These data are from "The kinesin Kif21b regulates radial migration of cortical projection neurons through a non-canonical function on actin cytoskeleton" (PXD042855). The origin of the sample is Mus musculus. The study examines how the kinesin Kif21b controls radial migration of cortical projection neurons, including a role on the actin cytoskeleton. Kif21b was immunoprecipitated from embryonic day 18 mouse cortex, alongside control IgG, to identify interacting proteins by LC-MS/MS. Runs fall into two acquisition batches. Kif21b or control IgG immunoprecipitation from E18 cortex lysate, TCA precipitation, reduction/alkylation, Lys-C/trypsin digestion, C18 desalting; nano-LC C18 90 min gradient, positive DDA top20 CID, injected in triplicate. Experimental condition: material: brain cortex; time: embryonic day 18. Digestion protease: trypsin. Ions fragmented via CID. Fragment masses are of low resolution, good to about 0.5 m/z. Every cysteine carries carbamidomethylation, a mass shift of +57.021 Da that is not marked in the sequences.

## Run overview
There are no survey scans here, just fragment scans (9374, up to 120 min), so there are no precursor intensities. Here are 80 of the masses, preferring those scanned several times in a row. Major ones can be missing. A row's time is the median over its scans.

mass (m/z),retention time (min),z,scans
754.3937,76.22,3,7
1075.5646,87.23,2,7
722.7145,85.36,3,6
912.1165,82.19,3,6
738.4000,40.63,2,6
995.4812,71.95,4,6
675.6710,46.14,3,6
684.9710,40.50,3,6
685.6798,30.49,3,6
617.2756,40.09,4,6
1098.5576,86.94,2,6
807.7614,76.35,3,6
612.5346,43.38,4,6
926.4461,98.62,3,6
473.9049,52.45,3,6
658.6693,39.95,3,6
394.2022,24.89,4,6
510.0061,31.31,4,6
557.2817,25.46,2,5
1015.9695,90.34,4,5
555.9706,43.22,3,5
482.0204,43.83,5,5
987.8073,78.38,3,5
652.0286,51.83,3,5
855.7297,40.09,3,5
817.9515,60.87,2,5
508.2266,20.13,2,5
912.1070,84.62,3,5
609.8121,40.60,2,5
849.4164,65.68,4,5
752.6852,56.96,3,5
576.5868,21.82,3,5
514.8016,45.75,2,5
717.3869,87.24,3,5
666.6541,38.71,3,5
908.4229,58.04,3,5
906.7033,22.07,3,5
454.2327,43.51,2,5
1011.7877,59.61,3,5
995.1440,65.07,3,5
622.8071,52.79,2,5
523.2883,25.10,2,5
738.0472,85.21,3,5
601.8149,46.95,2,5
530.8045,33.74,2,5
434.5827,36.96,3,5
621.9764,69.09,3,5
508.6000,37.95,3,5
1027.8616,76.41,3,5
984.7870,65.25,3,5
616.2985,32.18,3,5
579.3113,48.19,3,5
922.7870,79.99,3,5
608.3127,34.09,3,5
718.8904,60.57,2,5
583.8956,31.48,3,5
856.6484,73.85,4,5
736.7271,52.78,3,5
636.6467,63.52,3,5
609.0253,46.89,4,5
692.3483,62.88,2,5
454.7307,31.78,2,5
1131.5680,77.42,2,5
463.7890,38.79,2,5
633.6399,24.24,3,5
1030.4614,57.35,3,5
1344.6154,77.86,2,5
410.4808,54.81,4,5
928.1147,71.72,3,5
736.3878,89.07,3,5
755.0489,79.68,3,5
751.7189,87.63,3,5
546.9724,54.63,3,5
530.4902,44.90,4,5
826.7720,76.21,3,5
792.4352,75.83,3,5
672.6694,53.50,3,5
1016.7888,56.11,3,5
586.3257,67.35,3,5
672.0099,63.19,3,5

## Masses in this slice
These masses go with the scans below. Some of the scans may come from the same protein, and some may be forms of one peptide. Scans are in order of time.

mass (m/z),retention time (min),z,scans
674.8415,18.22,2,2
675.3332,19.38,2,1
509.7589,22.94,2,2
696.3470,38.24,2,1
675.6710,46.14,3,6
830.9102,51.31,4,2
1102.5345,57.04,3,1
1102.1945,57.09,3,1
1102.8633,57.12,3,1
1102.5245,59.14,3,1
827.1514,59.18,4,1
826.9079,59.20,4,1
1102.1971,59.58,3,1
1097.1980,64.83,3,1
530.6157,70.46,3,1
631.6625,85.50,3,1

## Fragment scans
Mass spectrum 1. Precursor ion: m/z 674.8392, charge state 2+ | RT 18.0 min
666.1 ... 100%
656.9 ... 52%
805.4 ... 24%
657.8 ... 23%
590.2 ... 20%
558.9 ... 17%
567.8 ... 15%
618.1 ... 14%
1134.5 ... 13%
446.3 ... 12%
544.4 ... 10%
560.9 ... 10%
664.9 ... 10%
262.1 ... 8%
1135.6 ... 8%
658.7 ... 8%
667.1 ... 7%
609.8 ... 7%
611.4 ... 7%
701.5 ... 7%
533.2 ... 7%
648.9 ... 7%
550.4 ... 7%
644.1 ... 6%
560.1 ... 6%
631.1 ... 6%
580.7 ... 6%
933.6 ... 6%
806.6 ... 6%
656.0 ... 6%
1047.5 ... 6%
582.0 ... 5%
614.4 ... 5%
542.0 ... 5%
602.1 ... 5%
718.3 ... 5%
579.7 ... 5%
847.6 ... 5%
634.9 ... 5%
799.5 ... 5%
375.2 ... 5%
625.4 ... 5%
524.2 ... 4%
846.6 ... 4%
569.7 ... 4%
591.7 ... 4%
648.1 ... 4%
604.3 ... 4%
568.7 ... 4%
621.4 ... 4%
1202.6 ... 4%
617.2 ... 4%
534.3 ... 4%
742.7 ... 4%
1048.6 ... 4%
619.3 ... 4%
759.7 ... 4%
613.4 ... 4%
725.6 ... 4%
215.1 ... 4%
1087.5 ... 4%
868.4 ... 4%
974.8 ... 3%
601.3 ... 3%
Best hit: LTSNQSQGSALDK
ID confidence: very strong
Fragment assignments: 215.1 b2; 262.1 y2; 375.2 y3; 446.3 y4; 524.2 y10++; 533.2 y5; 544.4 b5; 558.9 y11-H2O++; 567.8 y11++; 590.2 y6; 618.1 y12++; 666.1 prec-H2O++; 718.3 y7; 805.4 y8; 1047.5 y10; 1048.6 y10 isotope; 1087.5 b11; 1134.5 y11; 1135.6 y11 isotope; 1202.6 b12

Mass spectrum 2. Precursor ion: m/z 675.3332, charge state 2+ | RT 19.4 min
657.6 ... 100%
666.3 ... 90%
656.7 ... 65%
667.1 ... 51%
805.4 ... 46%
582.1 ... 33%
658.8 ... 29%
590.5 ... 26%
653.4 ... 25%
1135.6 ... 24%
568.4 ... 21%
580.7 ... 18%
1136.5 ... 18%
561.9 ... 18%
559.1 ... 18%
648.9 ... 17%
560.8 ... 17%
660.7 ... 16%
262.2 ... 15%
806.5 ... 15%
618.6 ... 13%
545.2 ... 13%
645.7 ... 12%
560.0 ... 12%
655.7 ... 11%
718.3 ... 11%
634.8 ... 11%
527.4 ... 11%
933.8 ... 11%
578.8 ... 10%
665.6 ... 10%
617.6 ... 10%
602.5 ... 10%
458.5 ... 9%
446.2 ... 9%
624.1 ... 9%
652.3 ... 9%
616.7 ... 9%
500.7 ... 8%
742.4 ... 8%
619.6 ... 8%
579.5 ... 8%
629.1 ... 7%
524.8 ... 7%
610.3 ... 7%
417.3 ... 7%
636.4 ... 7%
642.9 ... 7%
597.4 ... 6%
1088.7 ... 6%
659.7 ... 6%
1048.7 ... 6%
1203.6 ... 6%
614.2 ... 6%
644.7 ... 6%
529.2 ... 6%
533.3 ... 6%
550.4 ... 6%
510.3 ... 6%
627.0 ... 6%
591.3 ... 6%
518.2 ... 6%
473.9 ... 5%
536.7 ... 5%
Compared with scan 1, the neutral mass is about 0.99 Da heavier. Shared peaks include that scan's y2, y4, y5, y6, y7 and y8.
Best hit: LTSN[Deamidated]QSQGSALDK
ID confidence: strong
Alternatives: LTSNQ[Deamidated]SQGSALDK [very weak]
Too few site-determining ions to place the modification firmly.
Fragment assignments (top candidate): 262.2 y2; 417.3 b4; 446.2 y4; 524.8 y10++; 527.4 b5-H2O; 533.3 y5; 545.2 b5; 568.4 y11++; 590.5 y6; 614.2 b6-H2O; 666.3 prec-H2O++; 718.3 y7; 742.4 b7-H2O; 805.4 y8; 806.5 y8 isotope; 1048.7 y10; 1088.7 b11; 1135.6 y11; 1136.5 y11 isotope; 1203.6 b12

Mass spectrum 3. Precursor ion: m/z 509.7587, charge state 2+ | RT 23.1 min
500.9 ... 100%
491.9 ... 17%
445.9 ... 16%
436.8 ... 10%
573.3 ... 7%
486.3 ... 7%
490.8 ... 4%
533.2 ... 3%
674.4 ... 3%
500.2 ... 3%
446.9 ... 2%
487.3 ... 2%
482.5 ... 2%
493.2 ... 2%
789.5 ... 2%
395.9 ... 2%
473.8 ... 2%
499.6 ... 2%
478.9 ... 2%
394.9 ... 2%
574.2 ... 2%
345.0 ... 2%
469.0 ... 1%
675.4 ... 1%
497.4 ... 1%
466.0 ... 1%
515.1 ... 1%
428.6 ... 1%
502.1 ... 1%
Best hit: GATDTSPLTR
ID confidence: strong
Fragment assignments: 436.8 y8-H2O++; 445.9 y8++; 486.3 y4; 487.3 y4 isotope; 500.9 prec-H2O++; 533.2 b6; 573.3 y5; 574.2 y5 isotope; 674.4 y6; 675.4 y6 isotope

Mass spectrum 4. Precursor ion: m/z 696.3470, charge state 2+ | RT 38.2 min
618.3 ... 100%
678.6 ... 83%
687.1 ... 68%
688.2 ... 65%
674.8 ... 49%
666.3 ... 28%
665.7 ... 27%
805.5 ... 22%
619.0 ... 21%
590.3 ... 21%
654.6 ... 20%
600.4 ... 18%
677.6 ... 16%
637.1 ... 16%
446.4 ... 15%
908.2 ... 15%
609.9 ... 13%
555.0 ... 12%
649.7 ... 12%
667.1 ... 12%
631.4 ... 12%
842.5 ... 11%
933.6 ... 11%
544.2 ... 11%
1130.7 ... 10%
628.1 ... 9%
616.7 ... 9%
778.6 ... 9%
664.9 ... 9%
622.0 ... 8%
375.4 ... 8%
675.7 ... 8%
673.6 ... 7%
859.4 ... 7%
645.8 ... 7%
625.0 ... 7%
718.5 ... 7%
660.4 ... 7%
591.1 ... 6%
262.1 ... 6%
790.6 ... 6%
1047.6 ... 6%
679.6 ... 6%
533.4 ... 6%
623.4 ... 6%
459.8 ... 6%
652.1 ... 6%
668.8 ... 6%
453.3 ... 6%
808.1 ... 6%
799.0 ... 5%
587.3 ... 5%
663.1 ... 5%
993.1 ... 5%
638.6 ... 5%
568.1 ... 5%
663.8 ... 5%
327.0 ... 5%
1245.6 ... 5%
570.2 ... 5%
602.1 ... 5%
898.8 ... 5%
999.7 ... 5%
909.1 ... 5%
Against scan 1, the neutral mass is about 43.02 Da heavier. Recurring here: scan 1's y4, y5, y6, y7, y8, y10, y11++ and y12++. Shifted by that mass: scan 1's b5 to 587.3, b11 to 1130.7, b12 to 1245.6.
Best hit: [Carbamyl]-LTSNQSQGSALDK
ID confidence: strong
Fragment assignments: 375.4 y3; 446.4 y4; 533.4 y5; 568.1 y11++; 587.3 b5; 590.3 y6; 591.1 y6 isotope; 618.3 y12++; 687.1 prec-H2O++; 718.5 y7; 805.5 y8; 842.5 b8-NH3; 859.4 b8; 933.6 y9; 999.7 b10-H2O; 1047.6 y10; 1130.7 b11; 1245.6 b12

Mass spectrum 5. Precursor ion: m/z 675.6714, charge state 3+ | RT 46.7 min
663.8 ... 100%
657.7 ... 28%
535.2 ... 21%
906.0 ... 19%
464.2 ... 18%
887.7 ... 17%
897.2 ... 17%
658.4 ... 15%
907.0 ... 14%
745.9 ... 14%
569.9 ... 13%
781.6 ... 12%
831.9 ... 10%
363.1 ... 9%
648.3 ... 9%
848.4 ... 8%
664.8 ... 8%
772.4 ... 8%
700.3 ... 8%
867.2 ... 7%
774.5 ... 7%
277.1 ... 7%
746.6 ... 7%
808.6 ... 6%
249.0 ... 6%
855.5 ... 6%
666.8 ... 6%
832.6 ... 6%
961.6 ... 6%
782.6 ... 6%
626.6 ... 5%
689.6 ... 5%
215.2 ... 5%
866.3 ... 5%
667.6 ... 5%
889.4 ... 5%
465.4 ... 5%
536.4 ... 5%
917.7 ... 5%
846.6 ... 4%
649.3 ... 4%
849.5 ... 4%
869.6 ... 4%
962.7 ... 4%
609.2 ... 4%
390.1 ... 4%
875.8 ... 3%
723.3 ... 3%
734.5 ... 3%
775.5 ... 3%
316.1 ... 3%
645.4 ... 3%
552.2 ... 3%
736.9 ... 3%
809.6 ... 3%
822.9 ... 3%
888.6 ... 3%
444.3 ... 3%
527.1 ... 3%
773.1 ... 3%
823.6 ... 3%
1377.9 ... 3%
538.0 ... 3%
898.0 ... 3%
Best hit: TLTSSGQVISGDACIATSTR
ID confidence: very strong
Fragment assignments: 215.2 b2; 316.1 b3; 363.1 y3; 464.2 y4; 465.4 y4 isotope; 535.2 y5; 536.4 y5 isotope; 569.9 y11++; 648.3 y6; 649.3 y6 isotope; 658.4 b7-NH3; 745.9 b15++; 774.5 b8; 775.5 b8 isotope; 781.6 b16++; 831.9 b17++; 855.5 y17++; 887.7 b9; 888.6 b9 isotope; 897.2 y18-H2O++; 906.0 y18++

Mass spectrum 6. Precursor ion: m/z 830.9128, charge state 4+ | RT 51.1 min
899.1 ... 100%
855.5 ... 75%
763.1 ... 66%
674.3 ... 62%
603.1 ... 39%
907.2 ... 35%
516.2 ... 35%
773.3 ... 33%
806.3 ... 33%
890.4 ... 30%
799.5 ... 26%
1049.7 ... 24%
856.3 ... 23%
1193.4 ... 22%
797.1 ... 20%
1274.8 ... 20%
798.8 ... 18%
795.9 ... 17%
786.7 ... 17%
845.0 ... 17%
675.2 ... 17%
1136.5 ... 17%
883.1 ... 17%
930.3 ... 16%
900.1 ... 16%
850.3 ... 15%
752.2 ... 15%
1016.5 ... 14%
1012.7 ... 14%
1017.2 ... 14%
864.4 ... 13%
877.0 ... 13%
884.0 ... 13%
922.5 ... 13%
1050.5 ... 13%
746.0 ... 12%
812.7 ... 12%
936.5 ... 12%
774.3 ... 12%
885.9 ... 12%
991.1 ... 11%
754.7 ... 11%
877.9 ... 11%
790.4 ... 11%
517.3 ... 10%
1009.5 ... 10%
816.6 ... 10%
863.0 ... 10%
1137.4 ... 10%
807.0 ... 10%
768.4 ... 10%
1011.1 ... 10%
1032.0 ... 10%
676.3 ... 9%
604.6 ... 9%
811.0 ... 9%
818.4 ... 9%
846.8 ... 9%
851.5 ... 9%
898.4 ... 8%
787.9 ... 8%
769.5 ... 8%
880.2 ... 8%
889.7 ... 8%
Best hit: AITSAQGEHQINQM[Oxidation]ALSPSGSM[Oxidation]LYVASGNAVR
ID confidence: strong
Fragment assignments: 516.2 y5; 517.3 y5 isotope; 603.1 y6; 674.3 y7; 675.2 y7 isotope; 763.1 y15++ or b14++; 773.3 y8; 774.3 y8 isotope; 806.3 y16++; 855.5 b16++; 863.0 y17++; 898.4 y18++ or y25+++; 899.1 b17++; 936.5 y9; 991.1 b19++; 1136.5 b11; 1137.4 b11 isotope

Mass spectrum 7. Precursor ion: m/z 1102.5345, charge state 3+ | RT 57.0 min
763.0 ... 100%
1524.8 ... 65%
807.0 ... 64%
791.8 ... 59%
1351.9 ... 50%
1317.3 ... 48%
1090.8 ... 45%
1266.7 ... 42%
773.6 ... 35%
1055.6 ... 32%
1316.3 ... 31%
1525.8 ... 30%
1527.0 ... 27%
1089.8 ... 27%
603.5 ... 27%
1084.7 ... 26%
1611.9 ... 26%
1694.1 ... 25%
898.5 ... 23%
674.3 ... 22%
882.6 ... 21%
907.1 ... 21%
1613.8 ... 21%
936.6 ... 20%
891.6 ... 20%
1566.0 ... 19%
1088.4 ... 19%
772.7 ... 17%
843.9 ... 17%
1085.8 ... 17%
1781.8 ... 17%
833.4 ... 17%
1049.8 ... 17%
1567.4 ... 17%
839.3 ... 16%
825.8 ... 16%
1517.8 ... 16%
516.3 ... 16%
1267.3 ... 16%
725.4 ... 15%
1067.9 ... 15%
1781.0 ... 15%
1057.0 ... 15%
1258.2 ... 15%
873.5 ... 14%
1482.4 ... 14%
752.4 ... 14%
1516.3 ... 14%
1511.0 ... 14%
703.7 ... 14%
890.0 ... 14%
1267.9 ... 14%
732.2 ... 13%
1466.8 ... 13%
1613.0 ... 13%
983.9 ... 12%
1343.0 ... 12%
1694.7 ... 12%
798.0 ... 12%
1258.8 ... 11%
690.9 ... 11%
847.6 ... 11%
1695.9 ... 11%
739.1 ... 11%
Best hit: AITSAQGEHQINQMALSPSGSM[Oxidation]LYVASGNAVR picked at isotope +1
ID confidence: very weak
Alternatives: AITSAQGEHQINQ[Deamidated]MALSPSGSM[Oxidation]LYVASGNAVR [very weak]; AITSAQ[Deamidated]GEHQINQMALSPSGSM[Oxidation]LYVASGNAVR [very weak]; AITSAQGEHQ[Deamidated]INQMALSPSGSM[Oxidation]LYVASGNAVR [very weak]
Fragment assignments (top candidate): 516.3 y5; 603.5 y6; 674.3 y7; 763.0 y15++; 773.6 y8; 847.6 b16++; 898.5 y18++; 936.6 y9; 1049.8 y10; 1266.7 b24++; 1316.3 b25++; 1343.0 b26-H2O++; 1351.9 b26++; 1466.8 y28++; 1516.3 b30++; 1524.8 y15; 1525.8 y15 isotope; 1566.0 b31++; 1611.9 y16; 1613.0 y16 isotope; 1694.1 b16; 1781.0 b17; 1781.8 b17 isotope

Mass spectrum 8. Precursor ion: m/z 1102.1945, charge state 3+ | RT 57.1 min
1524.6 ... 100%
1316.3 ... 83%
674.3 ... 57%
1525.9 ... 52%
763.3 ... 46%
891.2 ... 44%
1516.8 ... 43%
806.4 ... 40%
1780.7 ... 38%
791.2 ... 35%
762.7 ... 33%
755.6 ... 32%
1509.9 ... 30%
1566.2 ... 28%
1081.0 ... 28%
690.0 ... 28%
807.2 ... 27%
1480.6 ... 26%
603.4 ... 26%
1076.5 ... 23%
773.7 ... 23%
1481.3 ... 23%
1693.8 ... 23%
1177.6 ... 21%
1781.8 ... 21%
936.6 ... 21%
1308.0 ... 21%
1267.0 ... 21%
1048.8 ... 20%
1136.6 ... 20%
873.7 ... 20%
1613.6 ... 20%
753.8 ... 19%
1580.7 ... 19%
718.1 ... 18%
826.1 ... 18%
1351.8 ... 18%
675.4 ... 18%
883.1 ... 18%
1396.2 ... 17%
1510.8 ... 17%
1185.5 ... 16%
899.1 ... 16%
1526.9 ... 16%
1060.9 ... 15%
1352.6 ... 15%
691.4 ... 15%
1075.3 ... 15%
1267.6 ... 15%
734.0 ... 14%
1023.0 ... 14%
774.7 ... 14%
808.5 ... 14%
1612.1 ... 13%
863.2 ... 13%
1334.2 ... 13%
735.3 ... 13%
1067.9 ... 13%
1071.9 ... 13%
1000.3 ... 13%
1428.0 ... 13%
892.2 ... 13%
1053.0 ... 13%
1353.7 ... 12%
Against scan 6, this peptide measures about 16.06 Da lighter. Shared peaks include that scan's b11, y6, y7, y9, y16++ and y17++. Shifted by that mass, divided by the ion's charge: scan 6's b17++ to 891.2.
Best hit: AITSAQGEHQINQMALSPSGSM[Oxidation]LYVASGNAVR
ID confidence: strong
Fragment assignments: 603.4 y6; 674.3 y7; 675.4 y7 isotope; 690.0 b13++; 755.6 b14++; 763.3 y15++; 791.2 b15++; 806.4 y16++; 863.2 y17++; 891.2 b17++; 936.6 y9; 1136.6 b11; 1185.5 b23++; 1267.0 b24++; 1316.3 b25++; 1351.8 b26++; 1480.6 b29++; 1524.6 y15; 1566.2 b31++; 1580.7 b15; 1693.8 b16; 1780.7 b17; 1781.8 b17 isotope

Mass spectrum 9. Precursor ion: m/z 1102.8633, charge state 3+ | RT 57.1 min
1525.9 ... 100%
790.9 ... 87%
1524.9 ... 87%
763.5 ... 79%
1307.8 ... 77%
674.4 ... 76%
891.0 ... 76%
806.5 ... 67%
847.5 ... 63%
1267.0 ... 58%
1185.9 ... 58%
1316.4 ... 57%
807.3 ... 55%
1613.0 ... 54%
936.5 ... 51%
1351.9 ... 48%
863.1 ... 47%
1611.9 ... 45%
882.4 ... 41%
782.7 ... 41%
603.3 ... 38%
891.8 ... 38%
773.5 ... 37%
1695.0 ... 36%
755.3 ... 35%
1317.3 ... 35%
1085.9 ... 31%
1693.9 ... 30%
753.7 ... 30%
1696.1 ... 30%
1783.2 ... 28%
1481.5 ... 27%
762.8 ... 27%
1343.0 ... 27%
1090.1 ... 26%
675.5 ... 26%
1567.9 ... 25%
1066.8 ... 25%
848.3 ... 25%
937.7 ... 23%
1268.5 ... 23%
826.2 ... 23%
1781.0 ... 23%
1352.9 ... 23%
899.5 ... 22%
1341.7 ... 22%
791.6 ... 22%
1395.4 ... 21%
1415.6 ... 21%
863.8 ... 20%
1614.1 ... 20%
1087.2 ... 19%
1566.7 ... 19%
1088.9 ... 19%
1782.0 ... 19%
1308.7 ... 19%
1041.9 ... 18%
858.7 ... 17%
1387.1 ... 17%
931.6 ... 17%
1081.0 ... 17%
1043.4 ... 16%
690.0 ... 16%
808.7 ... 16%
Best hit: AITSAQGEHQINQ[Deamidated]MALSPSGSM[Oxidation]LYVASGNAVR picked at isotope +1
ID confidence: very weak
Alternatives: AITSAQGEHQIN[Deamidated]Q[Deamidated]MALSPSGSM[Oxidation]LYVASGNAVR [very weak]; AITSAQ[Deamidated]GEHQINQ[Deamidated]MALSPSGSM[Oxidation]LYVASGNAVR [very weak]; AITSAQ[Deamidated]GEHQIN[Deamidated]QMALSPSGSM[Oxidation]LYVASGNAVR [very weak]
Fragment assignments (top candidate): 603.3 y6; 674.4 y7; 675.5 y7 isotope; 762.8 y15++; 773.5 y8; 791.6 b15++; 806.5 y16++; 863.1 y17++; 936.5 y9; 937.7 y9 isotope; 1085.9 y21++; 1185.9 b23++; 1267.0 b24++; 1307.8 b25-H2O++; 1481.5 b29++; 1524.9 y15; 1525.9 y15 isotope; 1566.7 b31++; 1611.9 y16; 1613.0 y16 isotope; 1695.0 b16; 1696.1 b16 isotope

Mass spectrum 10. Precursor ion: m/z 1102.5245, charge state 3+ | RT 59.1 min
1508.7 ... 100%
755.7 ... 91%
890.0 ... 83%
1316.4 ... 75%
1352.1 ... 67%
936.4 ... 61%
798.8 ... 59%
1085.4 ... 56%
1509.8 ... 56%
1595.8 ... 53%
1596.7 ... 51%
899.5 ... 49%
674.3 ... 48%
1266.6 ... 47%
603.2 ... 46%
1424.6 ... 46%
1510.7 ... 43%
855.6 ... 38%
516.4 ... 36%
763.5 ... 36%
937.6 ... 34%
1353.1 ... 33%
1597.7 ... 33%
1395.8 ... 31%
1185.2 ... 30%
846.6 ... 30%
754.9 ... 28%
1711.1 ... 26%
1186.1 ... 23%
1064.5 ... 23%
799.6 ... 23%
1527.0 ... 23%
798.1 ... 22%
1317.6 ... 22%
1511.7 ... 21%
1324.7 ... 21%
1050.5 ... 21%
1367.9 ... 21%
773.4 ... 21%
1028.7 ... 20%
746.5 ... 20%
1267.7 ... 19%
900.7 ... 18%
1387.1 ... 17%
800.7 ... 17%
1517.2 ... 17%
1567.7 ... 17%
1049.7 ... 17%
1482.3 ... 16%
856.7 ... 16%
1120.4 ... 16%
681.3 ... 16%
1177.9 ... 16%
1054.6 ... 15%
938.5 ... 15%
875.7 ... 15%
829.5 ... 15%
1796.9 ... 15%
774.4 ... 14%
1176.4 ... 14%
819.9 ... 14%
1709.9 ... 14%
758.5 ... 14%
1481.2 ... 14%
Best hit: AITSAQGEHQINQ[Deamidated]M[Oxidation]ALSPSGSMLYVASGNAVR
ID confidence: weak
Alternatives: AITSAQGEHQIN[Deamidated]QM[Oxidation]ALSPSGSMLYVASGNAVR [very weak]; AITSAQGEHQ[Deamidated]INQM[Oxidation]ALSPSGSMLYVASGNAVR [very weak]
Too few site-determining ions to place the modification firmly.
Fragment assignments (top candidate): 516.4 y5; 603.2 y6; 674.3 y7; 754.9 y15++ or b14-H2O++; 773.4 y8; 798.8 y16++; 899.5 b17++; 936.4 y9; 937.6 y9 isotope; 1028.7 y20++; 1054.6 b21-H2O++; 1085.4 y21++; 1120.4 b22-NH3++ or b22-H2O++; 1176.4 b23-H2O++; 1316.4 b25++; 1324.7 y13; 1352.1 b26++; 1367.9 y26++; 1387.1 b27-NH3++ or b27-H2O++; 1395.8 b27++; 1424.6 b28++; 1481.2 b29++; 1508.7 y15; 1509.8 y15 isotope; 1517.2 b30++; 1595.8 y16; 1596.7 y16 isotope

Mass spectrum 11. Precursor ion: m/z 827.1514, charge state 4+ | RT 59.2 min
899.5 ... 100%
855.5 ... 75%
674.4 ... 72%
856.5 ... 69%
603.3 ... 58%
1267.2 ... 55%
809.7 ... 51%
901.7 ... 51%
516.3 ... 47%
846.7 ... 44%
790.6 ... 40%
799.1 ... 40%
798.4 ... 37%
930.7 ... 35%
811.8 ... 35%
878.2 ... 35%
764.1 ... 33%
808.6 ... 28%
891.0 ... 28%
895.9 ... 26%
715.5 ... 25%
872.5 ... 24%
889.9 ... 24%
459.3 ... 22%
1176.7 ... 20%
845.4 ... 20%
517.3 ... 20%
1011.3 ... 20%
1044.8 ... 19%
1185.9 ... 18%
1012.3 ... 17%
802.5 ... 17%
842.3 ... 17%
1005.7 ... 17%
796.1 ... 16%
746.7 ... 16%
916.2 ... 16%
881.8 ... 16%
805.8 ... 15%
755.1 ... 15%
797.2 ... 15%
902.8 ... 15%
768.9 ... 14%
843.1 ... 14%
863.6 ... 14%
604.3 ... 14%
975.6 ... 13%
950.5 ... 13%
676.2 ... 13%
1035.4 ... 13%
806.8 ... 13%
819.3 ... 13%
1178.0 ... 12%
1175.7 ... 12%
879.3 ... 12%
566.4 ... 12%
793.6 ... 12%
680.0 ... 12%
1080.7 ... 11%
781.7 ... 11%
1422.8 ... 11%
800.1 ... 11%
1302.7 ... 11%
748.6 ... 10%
Best hit: AITSAQGEHQIN[Deamidated]QM[Oxidation]ALSPSGSMLYVASGNAVR
ID confidence: very weak
Alternatives: AITSAQGEHQINQ[Deamidated]M[Oxidation]ALSPSGSMLYVASGNAVR [very weak]; AITSAQGEHQ[Deamidated]INQM[Oxidation]ALSPSGSMLYVASGNAVR [very weak]; AITSAQ[Deamidated]GEHQINQM[Oxidation]ALSPSGSMLYVASGNAVR [very weak]
Too few site-determining ions to place the modification firmly.
Fragment assignments (top candidate): 459.3 y4; 516.3 y5; 517.3 y5 isotope; 603.3 y6; 604.3 y6 isotope; 674.4 y7; 755.1 y15++ or b14-H2O++; 764.1 b14++; 798.4 y16++; 899.5 b17++; 1176.7 b23-H2O++; 1185.9 b23++; 1267.2 b24++; 1422.8 y27-H2O++

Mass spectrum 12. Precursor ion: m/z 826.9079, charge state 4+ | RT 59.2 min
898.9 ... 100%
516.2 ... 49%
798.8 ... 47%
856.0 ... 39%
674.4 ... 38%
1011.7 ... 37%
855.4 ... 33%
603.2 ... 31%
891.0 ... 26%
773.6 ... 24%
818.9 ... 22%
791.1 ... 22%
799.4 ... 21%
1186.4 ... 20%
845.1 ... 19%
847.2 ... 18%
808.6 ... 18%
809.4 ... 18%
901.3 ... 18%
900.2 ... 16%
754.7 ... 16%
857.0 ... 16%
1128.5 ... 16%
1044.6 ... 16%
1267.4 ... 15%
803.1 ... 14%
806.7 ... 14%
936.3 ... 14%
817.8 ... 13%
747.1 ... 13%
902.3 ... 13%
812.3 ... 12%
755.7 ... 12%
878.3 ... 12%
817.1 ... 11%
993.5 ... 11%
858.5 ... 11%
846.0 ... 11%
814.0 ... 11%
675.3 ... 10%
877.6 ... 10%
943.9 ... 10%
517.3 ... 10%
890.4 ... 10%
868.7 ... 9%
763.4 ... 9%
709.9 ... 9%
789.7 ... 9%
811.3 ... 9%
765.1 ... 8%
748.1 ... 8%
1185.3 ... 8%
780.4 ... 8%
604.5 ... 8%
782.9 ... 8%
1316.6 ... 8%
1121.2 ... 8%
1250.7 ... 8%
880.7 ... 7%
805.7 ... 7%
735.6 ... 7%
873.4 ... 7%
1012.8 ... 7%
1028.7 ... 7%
Same neutral mass as scan 8, in a different charge state, but 2 min later. A modification may sit on another residue here, which would move the fragments between the two sites. The peaks in common include scan 8's b23++, b25++, y6, y7 and y9.
Best hit: AITSAQGEHQINQM[Oxidation]ALSPSGSMLYVASGNAVR
ID confidence: moderate
Alternatives: AITSAQGEHQINQMALSPSGSM[Oxidation]LYVASGNAVR [very weak]
Too few site-determining ions to place the modification firmly.
Fragment assignments (top candidate): 516.2 y5; 517.3 y5 isotope; 603.2 y6; 674.4 y7; 675.3 y7 isotope; 763.4 b14++; 798.8 y16++ or b15++; 855.4 b16++ or y17++; 878.3 b9-NH3; 898.9 b17++; 936.3 y9; 1128.5 b22++; 1185.3 b23++; 1267.4 y12; 1316.6 b25++

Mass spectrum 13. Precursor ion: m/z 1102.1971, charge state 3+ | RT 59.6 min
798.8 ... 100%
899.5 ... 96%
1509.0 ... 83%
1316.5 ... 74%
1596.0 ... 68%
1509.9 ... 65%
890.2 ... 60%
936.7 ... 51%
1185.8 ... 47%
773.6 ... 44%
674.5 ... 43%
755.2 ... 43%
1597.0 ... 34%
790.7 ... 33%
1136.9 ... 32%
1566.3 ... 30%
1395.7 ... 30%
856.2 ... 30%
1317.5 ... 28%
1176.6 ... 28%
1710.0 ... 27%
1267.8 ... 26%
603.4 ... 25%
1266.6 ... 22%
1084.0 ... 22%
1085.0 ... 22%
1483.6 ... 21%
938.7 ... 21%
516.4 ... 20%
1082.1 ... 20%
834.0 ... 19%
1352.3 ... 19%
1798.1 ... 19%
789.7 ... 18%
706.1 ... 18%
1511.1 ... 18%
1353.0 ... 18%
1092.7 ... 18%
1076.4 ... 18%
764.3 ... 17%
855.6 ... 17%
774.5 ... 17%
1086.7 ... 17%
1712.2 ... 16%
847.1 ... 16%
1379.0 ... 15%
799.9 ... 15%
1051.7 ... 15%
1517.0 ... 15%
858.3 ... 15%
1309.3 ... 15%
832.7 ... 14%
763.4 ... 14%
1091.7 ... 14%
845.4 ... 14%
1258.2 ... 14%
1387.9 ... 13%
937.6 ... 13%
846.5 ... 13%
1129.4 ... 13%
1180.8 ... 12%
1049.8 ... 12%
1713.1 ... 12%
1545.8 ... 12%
The same precursor as scan 8, but 2 min later. A modification may sit on another residue here, which would move the fragments between the two sites. Shared peaks include scan 8's b11, b24++, b25++, y6, y7 and y9.
Best hit: AITSAQGEHQINQM[Oxidation]ALSPSGSMLYVASGNAVR
ID confidence: very strong
Fragment assignments: 516.4 y5; 603.4 y6; 674.5 y7; 755.2 y15++; 773.6 y8; 774.5 y8 isotope; 789.7 y16-H2O++; 798.8 y16++; 890.2 b17-H2O++ or y18++; 936.7 y9; 937.6 y9 isotope; 938.7 b18-H2O++; 1049.8 y10; 1076.4 y21-H2O++; 1136.9 b11; 1180.8 y11; 1266.6 b24++; 1267.8 y12; 1316.5 b25++; 1379.0 b13; 1509.0 y15; 1509.9 y15 isotope; 1596.0 y16; 1597.0 y16 isotope; 1710.0 b16

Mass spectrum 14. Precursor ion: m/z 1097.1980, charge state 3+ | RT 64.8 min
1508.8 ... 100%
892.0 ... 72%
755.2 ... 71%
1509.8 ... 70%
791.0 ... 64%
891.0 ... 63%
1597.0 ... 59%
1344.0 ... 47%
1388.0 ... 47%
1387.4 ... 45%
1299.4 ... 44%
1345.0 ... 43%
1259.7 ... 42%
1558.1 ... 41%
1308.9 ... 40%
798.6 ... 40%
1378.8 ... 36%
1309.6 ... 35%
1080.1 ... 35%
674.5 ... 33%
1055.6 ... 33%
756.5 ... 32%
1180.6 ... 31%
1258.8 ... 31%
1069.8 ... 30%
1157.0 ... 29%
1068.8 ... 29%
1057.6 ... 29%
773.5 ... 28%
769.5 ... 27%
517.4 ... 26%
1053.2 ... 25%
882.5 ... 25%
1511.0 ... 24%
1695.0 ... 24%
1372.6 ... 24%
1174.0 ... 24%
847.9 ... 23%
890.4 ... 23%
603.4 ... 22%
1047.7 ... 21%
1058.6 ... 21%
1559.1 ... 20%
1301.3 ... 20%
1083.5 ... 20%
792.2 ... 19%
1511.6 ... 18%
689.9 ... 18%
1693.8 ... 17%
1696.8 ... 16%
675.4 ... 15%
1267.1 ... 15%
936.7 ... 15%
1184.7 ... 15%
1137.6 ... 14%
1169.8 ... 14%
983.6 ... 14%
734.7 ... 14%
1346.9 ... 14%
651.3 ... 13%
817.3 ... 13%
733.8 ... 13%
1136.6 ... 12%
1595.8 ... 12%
Best hit: AITSAQGEHQINQMALSPSGSMLYVASGNAVR picked at isotope +1
ID confidence: very weak
Alternatives: AITSAQGEHQINQ[Deamidated]MALSPSGSMLYVASGNAVR [very weak]; AITSAQGEHQ[Deamidated]INQMALSPSGSMLYVASGNAVR [very weak]; AITSAQGEHQIN[Deamidated]QMALSPSGSMLYVASGNAVR [very weak]
Fragment assignments (top candidate): 603.4 y6; 674.5 y7; 675.4 y7 isotope; 689.9 b13++; 755.2 y15++ or b14++; 756.5 y8-NH3; 773.5 y8; 791.0 b15++; 798.6 y16++; 847.9 b16++; 936.7 y9; 1136.6 b11; 1180.6 y11; 1258.8 b24++; 1299.4 b25-H2O++; 1344.0 b26++; 1378.8 b13; 1387.4 b27++; 1508.8 y15; 1558.1 b31++; 1595.8 y16; 1693.8 b16

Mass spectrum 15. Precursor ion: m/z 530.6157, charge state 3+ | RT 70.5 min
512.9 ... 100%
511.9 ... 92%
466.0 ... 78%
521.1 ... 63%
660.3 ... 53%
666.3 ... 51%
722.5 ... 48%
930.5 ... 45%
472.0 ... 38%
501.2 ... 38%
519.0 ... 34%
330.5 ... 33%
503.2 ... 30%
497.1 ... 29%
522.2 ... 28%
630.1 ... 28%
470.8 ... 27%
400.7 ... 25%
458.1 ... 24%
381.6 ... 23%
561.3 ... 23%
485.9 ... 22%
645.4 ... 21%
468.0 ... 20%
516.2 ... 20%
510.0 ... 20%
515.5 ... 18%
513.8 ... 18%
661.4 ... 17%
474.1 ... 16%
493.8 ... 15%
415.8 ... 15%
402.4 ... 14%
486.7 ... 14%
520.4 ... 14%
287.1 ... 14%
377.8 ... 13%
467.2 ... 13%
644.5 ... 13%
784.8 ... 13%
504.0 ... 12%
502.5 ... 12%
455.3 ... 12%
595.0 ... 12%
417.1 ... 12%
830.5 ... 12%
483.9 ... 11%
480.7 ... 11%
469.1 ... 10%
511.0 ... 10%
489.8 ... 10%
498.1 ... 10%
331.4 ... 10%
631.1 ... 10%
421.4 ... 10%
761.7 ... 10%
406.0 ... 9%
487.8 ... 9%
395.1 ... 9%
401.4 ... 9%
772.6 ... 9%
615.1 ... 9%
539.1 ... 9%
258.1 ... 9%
Best hit: M[Oxidation]WNLVTGQEIAALK
ID confidence: very strong
Fragment assignments: 402.4 y4; 466.0 y9++; 474.1 b8++; 515.5 y10++ or y5; 561.3 b4; 595.0 b10++; 644.5 y6; 660.3 b5; 661.4 b5 isotope; 666.3 b12++; 772.6 y7; 930.5 y9

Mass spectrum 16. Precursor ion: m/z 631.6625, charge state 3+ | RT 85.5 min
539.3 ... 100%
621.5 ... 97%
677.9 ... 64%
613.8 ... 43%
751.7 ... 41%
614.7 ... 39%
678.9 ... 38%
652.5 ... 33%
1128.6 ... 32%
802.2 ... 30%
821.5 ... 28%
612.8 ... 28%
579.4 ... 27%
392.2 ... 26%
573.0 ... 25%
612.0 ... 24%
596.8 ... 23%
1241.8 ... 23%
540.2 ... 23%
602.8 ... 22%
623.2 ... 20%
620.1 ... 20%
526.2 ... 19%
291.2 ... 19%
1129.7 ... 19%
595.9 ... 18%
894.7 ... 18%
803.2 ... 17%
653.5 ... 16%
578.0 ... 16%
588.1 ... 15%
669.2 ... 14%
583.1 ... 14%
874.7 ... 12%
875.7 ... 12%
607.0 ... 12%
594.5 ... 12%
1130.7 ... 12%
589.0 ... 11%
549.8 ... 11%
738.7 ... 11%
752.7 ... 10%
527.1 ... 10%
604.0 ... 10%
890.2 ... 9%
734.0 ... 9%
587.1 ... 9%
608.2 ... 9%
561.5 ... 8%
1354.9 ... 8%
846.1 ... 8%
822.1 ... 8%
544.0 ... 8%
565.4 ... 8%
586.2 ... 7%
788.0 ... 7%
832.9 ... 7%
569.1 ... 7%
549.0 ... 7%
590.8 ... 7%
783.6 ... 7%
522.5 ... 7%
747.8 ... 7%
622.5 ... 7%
Best hit: PILCLDATDELLFTGSK
ID confidence: strong
Fragment assignments: 291.2 y3; 392.2 y4; 522.5 y5-NH3; 539.3 y5; 540.2 y5 isotope; 579.4 b5-H2O; 621.5 b11++; 652.5 y6; 653.5 y6 isotope; 669.2 b12-H2O++; 677.9 b12++; 751.7 b13++; 783.6 b7; 802.2 b14++; 821.5 b15-H2O++; 832.9 y15-H2O++; 894.7 y8; 1128.6 b10; 1129.7 b10 isotope; 1241.8 b11; 1354.9 b12

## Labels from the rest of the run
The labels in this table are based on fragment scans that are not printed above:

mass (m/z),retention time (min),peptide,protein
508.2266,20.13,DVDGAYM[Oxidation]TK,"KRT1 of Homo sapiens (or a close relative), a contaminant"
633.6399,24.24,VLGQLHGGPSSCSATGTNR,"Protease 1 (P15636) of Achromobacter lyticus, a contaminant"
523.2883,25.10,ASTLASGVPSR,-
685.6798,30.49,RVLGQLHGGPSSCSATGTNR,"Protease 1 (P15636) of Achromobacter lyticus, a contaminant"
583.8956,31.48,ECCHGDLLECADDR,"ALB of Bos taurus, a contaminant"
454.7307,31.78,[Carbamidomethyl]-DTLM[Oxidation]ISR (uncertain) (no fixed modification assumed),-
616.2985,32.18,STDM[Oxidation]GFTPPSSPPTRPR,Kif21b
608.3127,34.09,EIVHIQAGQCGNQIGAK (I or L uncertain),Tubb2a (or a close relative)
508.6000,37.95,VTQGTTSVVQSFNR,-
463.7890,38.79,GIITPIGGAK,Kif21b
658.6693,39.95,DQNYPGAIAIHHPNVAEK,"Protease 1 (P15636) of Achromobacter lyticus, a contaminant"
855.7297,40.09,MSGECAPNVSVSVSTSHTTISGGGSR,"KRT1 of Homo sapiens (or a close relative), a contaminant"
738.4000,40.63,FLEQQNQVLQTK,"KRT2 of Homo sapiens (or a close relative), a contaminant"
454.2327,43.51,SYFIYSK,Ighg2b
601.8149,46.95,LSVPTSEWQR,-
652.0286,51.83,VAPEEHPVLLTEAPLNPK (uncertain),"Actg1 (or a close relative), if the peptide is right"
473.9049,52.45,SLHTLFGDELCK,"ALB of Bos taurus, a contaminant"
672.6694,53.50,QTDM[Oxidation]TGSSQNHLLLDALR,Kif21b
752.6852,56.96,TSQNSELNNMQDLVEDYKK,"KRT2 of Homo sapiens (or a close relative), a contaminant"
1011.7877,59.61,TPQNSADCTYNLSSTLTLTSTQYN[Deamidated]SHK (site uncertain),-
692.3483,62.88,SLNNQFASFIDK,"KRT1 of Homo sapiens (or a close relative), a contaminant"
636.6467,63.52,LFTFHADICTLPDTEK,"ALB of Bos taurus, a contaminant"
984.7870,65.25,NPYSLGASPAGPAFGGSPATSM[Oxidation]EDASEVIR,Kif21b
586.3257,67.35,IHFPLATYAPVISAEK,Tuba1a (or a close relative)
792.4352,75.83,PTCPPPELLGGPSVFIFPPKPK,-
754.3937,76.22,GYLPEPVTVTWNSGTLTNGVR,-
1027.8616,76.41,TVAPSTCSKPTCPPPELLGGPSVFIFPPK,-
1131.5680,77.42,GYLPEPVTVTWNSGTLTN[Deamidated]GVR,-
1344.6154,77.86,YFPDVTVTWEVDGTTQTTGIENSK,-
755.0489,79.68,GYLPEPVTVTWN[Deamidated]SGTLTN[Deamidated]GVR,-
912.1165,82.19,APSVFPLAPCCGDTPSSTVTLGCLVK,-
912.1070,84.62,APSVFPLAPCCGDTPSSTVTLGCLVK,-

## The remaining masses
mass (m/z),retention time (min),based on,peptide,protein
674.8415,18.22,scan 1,LTSNQSQGSALDK,Kif21b
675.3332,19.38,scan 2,LTSN[Deamidated]QSQGSALDK (site uncertain),Kif21b
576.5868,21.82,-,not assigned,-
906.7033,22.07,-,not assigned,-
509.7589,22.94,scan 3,GATDTSPLTR,Kif21b
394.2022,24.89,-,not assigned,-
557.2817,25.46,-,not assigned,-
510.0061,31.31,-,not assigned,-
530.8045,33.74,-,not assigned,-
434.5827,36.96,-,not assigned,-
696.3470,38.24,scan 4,[Carbamyl]-LTSNQSQGSALDK,Kif21b
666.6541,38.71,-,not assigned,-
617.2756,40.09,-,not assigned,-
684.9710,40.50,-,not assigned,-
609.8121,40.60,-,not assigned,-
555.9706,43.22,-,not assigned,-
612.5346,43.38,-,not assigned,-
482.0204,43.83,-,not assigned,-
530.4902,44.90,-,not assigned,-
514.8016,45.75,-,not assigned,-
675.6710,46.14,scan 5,TLTSSGQVISGDACIATSTR,Kif21b
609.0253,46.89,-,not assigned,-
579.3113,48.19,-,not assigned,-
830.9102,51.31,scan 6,AITSAQGEHQINQM[Oxidation]ALSPSGSM[Oxidation]LYVASGNAVR,Kif21b
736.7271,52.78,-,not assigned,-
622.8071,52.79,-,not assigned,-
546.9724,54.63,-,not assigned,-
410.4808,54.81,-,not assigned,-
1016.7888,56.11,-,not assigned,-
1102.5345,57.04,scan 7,AITSAQGEHQINQMALSPSGSM[Oxidation]LYVASGNAVR picked at isotope +1 (only a guess),"Kif21b, if the peptide is right"
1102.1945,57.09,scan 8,AITSAQGEHQINQMALSPSGSM[Oxidation]LYVASGNAVR,Kif21b
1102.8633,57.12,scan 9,AITSAQGEHQINQ[Deamidated]MALSPSGSM[Oxidation]LYVASGNAVR picked at isotope +1 (only a guess),"Kif21b, if the peptide is right"
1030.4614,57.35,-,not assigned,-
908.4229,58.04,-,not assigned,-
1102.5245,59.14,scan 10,AITSAQGEHQINQ[Deamidated]M[Oxidation]ALSPSGSMLYVASGNAVR (site uncertain),Kif21b
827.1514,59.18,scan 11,AITSAQGEHQIN[Deamidated]QM[Oxidation]ALSPSGSMLYVASGNAVR (only a guess),"Kif21b, if the peptide is right"
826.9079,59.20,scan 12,AITSAQGEHQINQM[Oxidation]ALSPSGSMLYVASGNAVR (site uncertain),Kif21b
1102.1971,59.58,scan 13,AITSAQGEHQINQM[Oxidation]ALSPSGSMLYVASGNAVR,Kif21b
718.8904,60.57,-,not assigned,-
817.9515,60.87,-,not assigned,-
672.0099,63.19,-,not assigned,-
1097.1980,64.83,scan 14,AITSAQGEHQINQMALSPSGSMLYVASGNAVR picked at isotope +1 (only a guess),"Kif21b, if the peptide is right"
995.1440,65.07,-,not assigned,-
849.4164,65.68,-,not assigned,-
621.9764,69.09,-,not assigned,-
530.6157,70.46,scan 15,M[Oxidation]WNLVTGQEIAALK,Kif21b
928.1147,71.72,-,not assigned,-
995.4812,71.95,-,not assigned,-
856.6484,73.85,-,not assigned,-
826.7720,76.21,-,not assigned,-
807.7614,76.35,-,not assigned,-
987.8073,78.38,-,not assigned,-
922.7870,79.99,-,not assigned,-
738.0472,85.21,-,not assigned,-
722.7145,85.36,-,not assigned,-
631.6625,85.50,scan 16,PILCLDATDELLFTGSK,Kif21b
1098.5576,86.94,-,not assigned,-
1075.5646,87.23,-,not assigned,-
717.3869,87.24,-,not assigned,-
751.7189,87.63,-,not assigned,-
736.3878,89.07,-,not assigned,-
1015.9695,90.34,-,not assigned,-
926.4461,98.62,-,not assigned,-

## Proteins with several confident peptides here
- Scans 1, 2, 3, 4, 5, 6, 8, 10, 12, 13, 15 and 16: 6 peptides of Kinesin-like protein KIF21B (Kif21b, Q9QXL1). These scans cover residues 1212-1221, 1258-1270, 1312-1328, 1334-1347 and 1387-1438 of its 1668 residues. Scans 7, 9, 11 and 14 may belong here too.